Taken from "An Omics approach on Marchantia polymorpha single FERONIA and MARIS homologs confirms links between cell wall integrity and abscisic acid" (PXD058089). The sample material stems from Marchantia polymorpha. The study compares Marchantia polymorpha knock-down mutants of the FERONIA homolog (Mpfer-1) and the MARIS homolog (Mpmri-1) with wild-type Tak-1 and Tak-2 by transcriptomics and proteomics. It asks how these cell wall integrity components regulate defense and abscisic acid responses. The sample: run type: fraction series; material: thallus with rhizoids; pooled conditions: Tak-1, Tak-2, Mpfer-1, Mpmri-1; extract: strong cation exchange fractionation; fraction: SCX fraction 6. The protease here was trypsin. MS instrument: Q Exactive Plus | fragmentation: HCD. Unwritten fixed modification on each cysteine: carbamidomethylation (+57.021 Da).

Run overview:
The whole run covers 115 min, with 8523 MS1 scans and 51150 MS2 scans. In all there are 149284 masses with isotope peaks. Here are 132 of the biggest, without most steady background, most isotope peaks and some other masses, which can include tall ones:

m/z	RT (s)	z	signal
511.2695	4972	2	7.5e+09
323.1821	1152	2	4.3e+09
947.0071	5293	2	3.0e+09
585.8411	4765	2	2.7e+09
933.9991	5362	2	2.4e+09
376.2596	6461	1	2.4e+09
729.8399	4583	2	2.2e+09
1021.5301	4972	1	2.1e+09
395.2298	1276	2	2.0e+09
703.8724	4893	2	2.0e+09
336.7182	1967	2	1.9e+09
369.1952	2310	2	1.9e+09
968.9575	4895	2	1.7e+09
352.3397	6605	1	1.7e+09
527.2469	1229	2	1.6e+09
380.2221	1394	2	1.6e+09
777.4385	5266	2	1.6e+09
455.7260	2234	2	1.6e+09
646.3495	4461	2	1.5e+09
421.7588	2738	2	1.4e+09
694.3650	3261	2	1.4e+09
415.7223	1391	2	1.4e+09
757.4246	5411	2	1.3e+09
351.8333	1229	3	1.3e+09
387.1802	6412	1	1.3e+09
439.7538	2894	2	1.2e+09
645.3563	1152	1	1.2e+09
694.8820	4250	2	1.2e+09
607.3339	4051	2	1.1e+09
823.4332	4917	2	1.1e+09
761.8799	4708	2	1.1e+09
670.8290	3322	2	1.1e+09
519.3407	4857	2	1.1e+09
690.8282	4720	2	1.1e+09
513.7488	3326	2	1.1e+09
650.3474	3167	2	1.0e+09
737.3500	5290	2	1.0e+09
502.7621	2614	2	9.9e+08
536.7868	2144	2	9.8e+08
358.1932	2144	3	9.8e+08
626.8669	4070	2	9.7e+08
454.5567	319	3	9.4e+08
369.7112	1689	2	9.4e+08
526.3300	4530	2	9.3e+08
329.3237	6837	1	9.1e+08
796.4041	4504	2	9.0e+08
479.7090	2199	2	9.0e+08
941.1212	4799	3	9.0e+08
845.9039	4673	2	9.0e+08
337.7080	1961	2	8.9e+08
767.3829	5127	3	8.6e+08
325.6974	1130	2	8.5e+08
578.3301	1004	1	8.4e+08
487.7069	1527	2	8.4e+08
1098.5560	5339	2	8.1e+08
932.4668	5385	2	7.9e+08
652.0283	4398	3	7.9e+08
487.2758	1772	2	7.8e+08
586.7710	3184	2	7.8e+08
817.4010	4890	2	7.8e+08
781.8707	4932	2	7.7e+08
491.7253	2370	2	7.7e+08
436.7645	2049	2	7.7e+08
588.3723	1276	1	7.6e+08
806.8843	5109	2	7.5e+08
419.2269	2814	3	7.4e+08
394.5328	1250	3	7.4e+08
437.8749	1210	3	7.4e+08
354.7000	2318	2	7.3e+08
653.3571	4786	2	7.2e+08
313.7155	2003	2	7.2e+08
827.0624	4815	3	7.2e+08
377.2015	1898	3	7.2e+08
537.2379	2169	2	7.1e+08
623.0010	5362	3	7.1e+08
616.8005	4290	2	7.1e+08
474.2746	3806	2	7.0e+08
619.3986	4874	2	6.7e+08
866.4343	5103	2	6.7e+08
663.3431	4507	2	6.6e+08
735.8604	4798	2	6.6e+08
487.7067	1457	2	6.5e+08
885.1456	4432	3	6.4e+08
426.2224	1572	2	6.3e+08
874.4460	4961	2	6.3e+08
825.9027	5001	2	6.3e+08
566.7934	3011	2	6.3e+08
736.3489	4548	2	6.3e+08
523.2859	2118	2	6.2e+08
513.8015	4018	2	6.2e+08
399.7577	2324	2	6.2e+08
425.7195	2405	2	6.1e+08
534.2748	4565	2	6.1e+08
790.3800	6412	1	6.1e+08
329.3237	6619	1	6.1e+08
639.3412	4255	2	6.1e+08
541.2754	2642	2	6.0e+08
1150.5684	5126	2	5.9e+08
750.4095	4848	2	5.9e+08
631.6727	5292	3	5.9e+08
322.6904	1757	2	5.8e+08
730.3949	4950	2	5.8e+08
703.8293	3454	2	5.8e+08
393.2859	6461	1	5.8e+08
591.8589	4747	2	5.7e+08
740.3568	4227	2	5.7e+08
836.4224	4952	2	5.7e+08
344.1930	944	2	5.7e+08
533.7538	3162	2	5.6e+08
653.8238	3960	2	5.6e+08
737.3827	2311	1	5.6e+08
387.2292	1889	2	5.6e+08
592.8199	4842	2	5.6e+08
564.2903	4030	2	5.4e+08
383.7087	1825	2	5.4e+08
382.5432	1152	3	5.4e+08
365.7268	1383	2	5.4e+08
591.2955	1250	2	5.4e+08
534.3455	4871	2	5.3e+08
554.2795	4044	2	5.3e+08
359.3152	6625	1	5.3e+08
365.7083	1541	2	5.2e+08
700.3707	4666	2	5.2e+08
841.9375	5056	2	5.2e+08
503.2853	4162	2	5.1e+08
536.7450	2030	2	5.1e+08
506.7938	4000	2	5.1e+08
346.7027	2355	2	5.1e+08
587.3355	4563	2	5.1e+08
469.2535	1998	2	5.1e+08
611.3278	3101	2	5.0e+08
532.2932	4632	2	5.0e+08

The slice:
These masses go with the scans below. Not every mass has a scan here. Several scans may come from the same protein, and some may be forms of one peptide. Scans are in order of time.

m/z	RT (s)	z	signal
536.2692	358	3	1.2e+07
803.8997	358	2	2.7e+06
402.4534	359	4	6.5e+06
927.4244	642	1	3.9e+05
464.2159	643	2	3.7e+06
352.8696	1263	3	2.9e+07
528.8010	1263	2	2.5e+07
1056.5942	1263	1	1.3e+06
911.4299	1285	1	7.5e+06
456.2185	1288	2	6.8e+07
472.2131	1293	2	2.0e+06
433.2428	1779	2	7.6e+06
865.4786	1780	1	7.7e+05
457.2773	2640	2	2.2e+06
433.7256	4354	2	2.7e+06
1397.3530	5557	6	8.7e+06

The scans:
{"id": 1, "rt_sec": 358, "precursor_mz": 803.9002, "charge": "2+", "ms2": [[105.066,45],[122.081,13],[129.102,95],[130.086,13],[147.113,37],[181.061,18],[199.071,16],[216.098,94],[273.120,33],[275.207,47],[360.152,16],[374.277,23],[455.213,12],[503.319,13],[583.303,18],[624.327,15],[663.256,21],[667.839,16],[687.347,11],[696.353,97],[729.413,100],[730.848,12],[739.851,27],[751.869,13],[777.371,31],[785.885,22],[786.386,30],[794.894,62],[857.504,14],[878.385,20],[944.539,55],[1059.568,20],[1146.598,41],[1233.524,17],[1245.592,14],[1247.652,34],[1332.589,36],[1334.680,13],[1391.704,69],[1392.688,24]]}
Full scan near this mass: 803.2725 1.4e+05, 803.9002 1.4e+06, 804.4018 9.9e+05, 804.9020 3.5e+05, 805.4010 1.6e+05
ID: SQGSTSDSKPEEVKK
Assignment confidence: 99%
Protein: Translation machinery-associated protein 22 (AXG93_2369s1040, A0A176W702)
Matched peaks:
ion	m/z
y1-H2O+	129.10
y1-NH3+	130.09
y1+	147.11
b2-NH3+	199.07
b2+	216.10
b3+	273.12
y2+	275.21
b4+	360.15
y3+	374.28
internal PEEV	455.21
y4+	503.32
y11++	624.33
b7+	663.26
y12++	667.84
y13-H2O++	687.35
y13++	696.35
y6+	729.41
b14++	730.85
y14-NH3++	751.87
p-H2O++	794.89
y7+	857.50
b9+	878.39
y8+	944.54
y9+	1059.57
y10+	1146.60
b12+	1233.52
y11+	1247.65
b13+	1332.59
y12+	1334.68
y13+	1391.70

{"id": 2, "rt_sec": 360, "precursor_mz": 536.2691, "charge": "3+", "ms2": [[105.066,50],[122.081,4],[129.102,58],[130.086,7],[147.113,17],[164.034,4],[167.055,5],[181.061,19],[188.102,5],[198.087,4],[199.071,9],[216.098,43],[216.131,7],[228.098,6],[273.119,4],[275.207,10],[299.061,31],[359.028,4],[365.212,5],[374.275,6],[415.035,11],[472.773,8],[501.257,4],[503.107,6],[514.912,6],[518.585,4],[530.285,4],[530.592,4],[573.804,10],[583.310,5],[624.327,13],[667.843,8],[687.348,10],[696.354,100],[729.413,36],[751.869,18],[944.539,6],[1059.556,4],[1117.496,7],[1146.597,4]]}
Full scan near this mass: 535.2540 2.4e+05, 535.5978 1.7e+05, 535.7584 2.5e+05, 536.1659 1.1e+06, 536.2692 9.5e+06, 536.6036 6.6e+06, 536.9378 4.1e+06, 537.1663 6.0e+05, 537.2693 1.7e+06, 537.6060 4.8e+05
The same neutral mass as scan 1, in a different charge state and at about the same time. Shared peaks include scan 1's y2+, y3+, y6+, y8+, y10+, y11++, y12++ and y13++.
ID: SQGSTSDSKPEEVKK
Assignment confidence: 99%
Protein: Translation machinery-associated protein 22 (AXG93_2369s1040, A0A176W702)
Matched peaks:
ion	m/z
y1-H2O+	129.10
y1-NH3+	130.09
y1+	147.11
a2+	188.10
b2-H2O+	198.09
b2-NH3+	199.07
b2+	216.10
b3+	273.12
y2+	275.21
y6++	365.21
y3+	374.28
y8++	472.77
y9++	530.29
p-NH3+++	530.59
y10++	573.80
internal PEEVK	583.31
y11++	624.33
y12++	667.84
y13-H2O++	687.35
y13++	696.35
y6+	729.41
y14-NH3++	751.87
y8+	944.54
y10+	1146.60

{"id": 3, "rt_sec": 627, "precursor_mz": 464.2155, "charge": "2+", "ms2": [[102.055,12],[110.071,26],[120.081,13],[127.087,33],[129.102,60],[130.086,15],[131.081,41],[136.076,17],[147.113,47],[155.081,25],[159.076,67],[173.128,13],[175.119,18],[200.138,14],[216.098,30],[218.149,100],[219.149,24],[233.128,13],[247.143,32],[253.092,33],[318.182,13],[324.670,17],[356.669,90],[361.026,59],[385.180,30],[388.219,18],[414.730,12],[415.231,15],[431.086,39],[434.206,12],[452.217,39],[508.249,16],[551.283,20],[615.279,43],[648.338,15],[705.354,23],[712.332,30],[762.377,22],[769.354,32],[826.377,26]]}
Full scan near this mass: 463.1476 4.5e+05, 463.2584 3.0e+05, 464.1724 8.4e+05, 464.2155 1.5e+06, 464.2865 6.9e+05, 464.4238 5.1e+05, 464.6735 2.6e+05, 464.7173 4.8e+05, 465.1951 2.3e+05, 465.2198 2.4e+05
ID: TGGPYGTM(ox)K
Assignment confidence: 99%
Protein: L-ascorbate peroxidase (AXG93_17s1060, A0A176VJR4)
Matched peaks:
ion	m/z
internal GP-CO	127.09
y1-H2O+	129.10
y1-NH3+	130.09
a2+	131.08
immonium Y	136.08
y1+	147.11
internal GP	155.08
b2+	159.08
b3+	216.10
y6-CH4SO++	324.67
y6++	356.67
y7++	385.18
y4-CH4SO+	388.22
y4-H2O+	434.21
y4+	452.22
y5-CH4SO+	551.28
y5+	615.28
y6-CH4SO+	648.34
y7-CH4SO+	705.35
y6+	712.33
y8-CH4SO+	762.38
y7+	769.35
y8+	826.38

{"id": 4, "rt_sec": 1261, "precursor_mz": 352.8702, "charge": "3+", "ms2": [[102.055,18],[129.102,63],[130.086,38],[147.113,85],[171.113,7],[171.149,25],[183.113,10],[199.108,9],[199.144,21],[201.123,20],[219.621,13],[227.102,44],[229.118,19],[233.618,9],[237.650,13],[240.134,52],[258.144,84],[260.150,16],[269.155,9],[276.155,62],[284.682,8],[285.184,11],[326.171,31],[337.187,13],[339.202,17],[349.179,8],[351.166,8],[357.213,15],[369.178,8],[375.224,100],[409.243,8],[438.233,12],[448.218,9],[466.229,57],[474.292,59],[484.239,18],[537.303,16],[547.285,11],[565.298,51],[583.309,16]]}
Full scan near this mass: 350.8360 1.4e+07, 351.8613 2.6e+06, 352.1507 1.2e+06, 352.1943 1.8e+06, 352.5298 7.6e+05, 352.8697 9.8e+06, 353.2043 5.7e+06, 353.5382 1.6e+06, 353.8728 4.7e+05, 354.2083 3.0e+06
ID: EKPEVVVEK
Assignment confidence: 99%
Protein: Translation machinery-associated protein 22 (AXG93_2369s1040, A0A176W702)
Matched peaks:
ion	m/z
a1+	102.06
y1-H2O+	129.10
y1-NH3+	130.09
y1+	147.11
internal VV-CO	171.15
internal PE-CO	199.11
internal VV	199.14
internal EV-CO	201.12
internal PE	227.10
internal EV	229.12
b4-H2O++	233.62
y4++	237.65
b2-H2O+	240.13
b2+	258.14
y2+	276.16
internal PEV	326.17
b3-H2O+	337.19
y3-H2O+	357.21
y3+	375.22
b4-H2O+	466.23
y4+	474.29
b4+	484.24
b5-H2O+	565.30
b5+	583.31

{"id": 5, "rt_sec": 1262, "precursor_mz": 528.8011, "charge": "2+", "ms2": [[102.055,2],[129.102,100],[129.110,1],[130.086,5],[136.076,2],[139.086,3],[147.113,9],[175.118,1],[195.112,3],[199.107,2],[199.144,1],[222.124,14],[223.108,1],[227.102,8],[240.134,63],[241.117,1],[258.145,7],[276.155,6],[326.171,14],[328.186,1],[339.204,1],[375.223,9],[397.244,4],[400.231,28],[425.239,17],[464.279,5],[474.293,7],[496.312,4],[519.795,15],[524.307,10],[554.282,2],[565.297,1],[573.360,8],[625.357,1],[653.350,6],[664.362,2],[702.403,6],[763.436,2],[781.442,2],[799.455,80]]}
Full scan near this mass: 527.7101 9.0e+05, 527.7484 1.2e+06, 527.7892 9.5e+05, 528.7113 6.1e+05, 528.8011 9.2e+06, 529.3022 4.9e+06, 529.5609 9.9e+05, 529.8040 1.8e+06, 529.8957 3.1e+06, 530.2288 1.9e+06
The same neutral mass as scan 4, in a different charge state and at about the same time. Recurring here: scan 4's b2+, y1+, y2+, y3+ and y4+.
ID: EKPEVVVEK
Assignment confidence: 99%
Protein: Translation machinery-associated protein 22 (AXG93_2369s1040, A0A176W702)
Matched peaks:
ion	m/z
a1+	102.06
y1-H2O+	129.10
y1-NH3+	130.09
y1+	147.11
internal PE-CO	199.11
internal VV	199.14
internal PE	227.10
b2-H2O+	240.13
b2-NH3+	241.12
b2+	258.15
y2+	276.16
internal PEV	326.17
internal EVV	328.19
y3+	375.22
y7++	400.23
internal PEVV	425.24
y8++	464.28
y4+	474.29
p-H2O++	519.80
internal PEVVV	524.31
b5-H2O+	565.30
y5+	573.36
internal PEVVVE	653.35
b6-H2O+	664.36
y6+	702.40
b7-H2O+	763.44
b7+	781.44
y7+	799.46

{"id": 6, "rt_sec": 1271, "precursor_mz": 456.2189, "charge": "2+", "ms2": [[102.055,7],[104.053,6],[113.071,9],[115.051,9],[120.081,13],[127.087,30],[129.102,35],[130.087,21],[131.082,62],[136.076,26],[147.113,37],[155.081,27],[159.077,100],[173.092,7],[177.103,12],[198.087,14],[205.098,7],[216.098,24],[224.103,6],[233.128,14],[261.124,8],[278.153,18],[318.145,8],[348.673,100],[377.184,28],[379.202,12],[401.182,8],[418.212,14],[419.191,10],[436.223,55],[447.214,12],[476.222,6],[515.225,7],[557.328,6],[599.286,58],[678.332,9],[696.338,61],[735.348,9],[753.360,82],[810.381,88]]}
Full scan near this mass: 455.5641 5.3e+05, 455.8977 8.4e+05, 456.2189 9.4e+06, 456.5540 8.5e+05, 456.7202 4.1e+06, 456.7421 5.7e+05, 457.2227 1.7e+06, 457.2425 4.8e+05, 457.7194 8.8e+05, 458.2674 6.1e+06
Relative to scan 3, this peptide measures about 15.99 Da lighter. Shared peaks include scan 3's b2+, b3+ and y1+. Shifted by that mass, divided by the ion's charge: that scan's y4+ to 436.22, y5+ to 599.29, y6+ to 696.34, y6++ to 348.67, y7+ to 753.36.
ID: TGGPYGTMK
Assignment confidence: 99%
Protein: L-ascorbate peroxidase (AXG93_17s1060, A0A176VJR4)
Matched peaks:
ion	m/z
immonium M	104.05
internal GG	115.05
internal GP-CO	127.09
y1-H2O+	129.10
y1-NH3+	130.09
a2+	131.08
immonium Y	136.08
y1+	147.11
internal GP	155.08
b2+	159.08
b3-H2O+	198.09
b3+	216.10
y2-NH3+	261.12
y2+	278.15
internal GPY	318.15
y6++	348.67
y7++	377.18
y3+	379.20
y4-H2O+	418.21
internal PYGT	419.19
y4+	436.22
p-H2O++	447.21
b6-H2O+	515.23
y5+	599.29
y6-H2O+	678.33
y6+	696.34
y7-H2O+	735.35
y7+	753.36
y8+	810.38

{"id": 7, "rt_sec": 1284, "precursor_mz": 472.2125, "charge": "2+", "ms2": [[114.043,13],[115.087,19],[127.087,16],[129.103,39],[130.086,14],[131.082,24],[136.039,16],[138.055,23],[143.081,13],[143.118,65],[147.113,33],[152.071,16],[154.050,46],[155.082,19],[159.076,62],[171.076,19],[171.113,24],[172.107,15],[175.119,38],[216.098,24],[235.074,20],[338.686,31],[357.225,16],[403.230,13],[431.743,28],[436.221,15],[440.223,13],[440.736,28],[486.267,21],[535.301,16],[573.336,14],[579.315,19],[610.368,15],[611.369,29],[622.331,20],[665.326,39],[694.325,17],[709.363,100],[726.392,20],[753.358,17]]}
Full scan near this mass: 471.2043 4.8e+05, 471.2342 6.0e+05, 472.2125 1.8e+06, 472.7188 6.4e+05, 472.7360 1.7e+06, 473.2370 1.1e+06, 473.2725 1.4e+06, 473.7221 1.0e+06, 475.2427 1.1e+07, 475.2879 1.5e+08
ID: unidentified

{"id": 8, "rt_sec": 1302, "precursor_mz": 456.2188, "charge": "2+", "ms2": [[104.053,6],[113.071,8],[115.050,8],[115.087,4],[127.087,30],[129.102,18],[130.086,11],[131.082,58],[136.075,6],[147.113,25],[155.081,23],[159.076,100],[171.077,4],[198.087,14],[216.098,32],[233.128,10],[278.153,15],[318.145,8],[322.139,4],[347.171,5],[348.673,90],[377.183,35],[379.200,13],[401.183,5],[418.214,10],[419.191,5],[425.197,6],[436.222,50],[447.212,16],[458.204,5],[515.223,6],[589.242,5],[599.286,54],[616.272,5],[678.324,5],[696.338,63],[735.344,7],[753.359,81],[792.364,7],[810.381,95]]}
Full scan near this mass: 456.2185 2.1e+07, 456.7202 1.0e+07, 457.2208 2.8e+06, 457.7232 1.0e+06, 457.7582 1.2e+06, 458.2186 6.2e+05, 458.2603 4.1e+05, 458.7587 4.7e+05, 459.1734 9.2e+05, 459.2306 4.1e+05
Same precursor as scan 6. Shared peaks include scan 6's y3+, y4+, y5+, y6+, y6++, y7+, y7++ and y8+.
ID: TGGPYGTMK
Assignment confidence: 99%
Protein: L-ascorbate peroxidase (AXG93_17s1060, A0A176VJR4)
Matched peaks:
ion	m/z
immonium M	104.05
internal GG	115.05
internal GP-CO	127.09
y1-H2O+	129.10
y1-NH3+	130.09
a2+	131.08
immonium Y	136.08
y1+	147.11
internal GP	155.08
b2+	159.08
b3-H2O+	198.09
b3+	216.10
y2+	278.15
internal GPY	318.15
internal YGT	322.14
y6++	348.67
y7++	377.18
y3+	379.20
y4-H2O+	418.21
internal PYGT	419.19
y4+	436.22
p-H2O++	447.21
b5-H2O+	458.20
b6-H2O+	515.22
y5+	599.29
b7-H2O+	616.27
y6-H2O+	678.32
y6+	696.34
y7-H2O+	735.34
y7+	753.36
y8-H2O+	792.36
y8+	810.38

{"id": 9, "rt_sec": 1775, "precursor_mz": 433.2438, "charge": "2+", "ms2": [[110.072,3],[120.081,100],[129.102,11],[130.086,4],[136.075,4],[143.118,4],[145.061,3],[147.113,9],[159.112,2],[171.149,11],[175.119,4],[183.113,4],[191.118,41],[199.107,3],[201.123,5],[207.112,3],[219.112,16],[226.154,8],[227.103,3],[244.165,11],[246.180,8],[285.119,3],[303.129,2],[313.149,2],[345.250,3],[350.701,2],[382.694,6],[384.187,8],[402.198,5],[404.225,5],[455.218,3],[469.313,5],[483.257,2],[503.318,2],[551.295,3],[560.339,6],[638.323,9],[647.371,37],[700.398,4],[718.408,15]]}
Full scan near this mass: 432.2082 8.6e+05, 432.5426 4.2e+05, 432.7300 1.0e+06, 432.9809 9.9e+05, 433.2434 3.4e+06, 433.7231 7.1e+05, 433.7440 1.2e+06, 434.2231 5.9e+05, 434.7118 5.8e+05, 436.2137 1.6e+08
ID: FASGASVVK
Assignment confidence: 99%
Protein: Translation machinery-associated protein 22 (AXG93_2369s1040, A0A176W702)
Matched peaks:
ion	m/z
immonium F	120.08
y1-H2O+	129.10
y1-NH3+	130.09
internal SG	145.06
y1+	147.11
a2+	191.12
b2+	219.11
y2+	246.18
internal SGAS	303.13
y3+	345.25
y8-H2O++	350.70
y5+	503.32
y6+	560.34
y7+	647.37
y8-H2O+	700.40
y8+	718.41

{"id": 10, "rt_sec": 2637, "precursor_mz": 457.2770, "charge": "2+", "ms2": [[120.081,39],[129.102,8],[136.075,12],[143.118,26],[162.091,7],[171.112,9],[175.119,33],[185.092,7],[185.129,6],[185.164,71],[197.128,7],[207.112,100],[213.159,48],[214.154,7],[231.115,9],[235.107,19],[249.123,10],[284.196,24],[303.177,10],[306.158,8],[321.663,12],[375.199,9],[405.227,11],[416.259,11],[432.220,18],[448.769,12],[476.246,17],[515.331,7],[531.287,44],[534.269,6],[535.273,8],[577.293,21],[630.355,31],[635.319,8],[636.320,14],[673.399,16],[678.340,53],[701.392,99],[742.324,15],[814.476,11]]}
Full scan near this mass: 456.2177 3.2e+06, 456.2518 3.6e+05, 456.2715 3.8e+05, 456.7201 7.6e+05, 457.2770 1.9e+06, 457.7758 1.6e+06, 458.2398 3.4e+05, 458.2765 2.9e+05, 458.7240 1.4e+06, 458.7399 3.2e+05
ID: VLAVVEAGR
Assignment confidence: 99%
Protein: SMP-30/Gluconolactonase/LRE-like region domain-containing protein (AXG93_2886s1010, A0A176WMQ8)
Matched peaks:
ion	m/z
internal AV-CO	143.12
internal AV	171.11
y1+	175.12
internal LA	185.13
a2+	185.16
b2+	213.16
b3+	284.20
y3+	303.18
y4+	432.22
y5+	531.29
y6+	630.36
y7+	701.39
y8+	814.48

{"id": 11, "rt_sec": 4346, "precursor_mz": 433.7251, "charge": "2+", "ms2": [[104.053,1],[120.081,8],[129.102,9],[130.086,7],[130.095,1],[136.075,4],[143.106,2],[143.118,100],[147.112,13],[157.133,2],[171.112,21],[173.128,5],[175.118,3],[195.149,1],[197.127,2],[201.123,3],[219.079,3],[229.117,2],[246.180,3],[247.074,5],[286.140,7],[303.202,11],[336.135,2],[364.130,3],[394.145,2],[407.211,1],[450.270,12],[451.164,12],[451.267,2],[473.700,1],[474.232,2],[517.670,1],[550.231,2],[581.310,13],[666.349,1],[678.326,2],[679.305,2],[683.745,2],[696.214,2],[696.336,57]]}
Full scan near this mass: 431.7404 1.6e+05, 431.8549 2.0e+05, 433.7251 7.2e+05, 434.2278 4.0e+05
ID: GLDMFGVK
Assignment confidence: 99%
Protein: Translation machinery-associated protein 22 (AXG93_2369s1040, A0A176W702)
Matched peaks:
ion	m/z
immonium M	104.05
immonium F	120.08
y1-H2O+	129.10
y1-NH3+	130.09
a2+	143.12
y1+	147.11
b2+	171.11
internal LD-CO	201.12
internal DM-CO	219.08
internal LD	229.12
y2+	246.18
internal DM	247.07
b3+	286.14
y3+	303.20
internal MFG	336.14
internal DMF	394.15
y4+	450.27
internal DMFG	451.16
y5+	581.31
y6-H2O+	678.33
y6-NH3+	679.31
y6+	696.34

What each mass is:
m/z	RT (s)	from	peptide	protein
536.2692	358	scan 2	SQGSTSDSKPEEVKK	Translation machinery-associated protein 22 (A0A176W702)
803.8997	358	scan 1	SQGSTSDSKPEEVKK	Translation machinery-associated protein 22 (A0A176W702)
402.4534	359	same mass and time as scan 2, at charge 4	SQGSTSDSKPEEVKK	Translation machinery-associated protein 22 (A0A176W702)
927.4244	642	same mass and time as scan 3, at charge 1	TGGPYGTM(ox)K	L-ascorbate peroxidase (A0A176VJR4)
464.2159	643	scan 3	TGGPYGTM(ox)K	L-ascorbate peroxidase (A0A176VJR4)
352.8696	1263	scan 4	EKPEVVVEK	Translation machinery-associated protein 22 (A0A176W702)
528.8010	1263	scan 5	EKPEVVVEK	Translation machinery-associated protein 22 (A0A176W702)
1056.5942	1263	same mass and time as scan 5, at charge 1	EKPEVVVEK	Translation machinery-associated protein 22 (A0A176W702)
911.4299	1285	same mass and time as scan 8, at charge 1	TGGPYGTMK	L-ascorbate peroxidase (A0A176VJR4)
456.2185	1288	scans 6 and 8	TGGPYGTMK	L-ascorbate peroxidase (A0A176VJR4)
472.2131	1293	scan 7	unknown	-
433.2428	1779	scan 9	FASGASVVK	Translation machinery-associated protein 22 (A0A176W702)
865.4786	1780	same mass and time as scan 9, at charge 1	FASGASVVK	Translation machinery-associated protein 22 (A0A176W702)
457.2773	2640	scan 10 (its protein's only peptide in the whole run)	VLAVVEAGR	SMP-30/Gluconolactonase/LRE-like region domain-containing protein (A0A176WMQ8) (rests on one peptide)
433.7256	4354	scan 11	GLDMFGVK	Translation machinery-associated protein 22 (A0A176W702)
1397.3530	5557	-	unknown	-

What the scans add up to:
- Scans 1, 2, 4, 5, 9 and 11: 4 peptides of Translation machinery-associated protein 22 (AXG93_2369s1040, A0A176W702). These scans cover residues 78-92, 102-110, 124-131 and 143-151 of its 198 residues.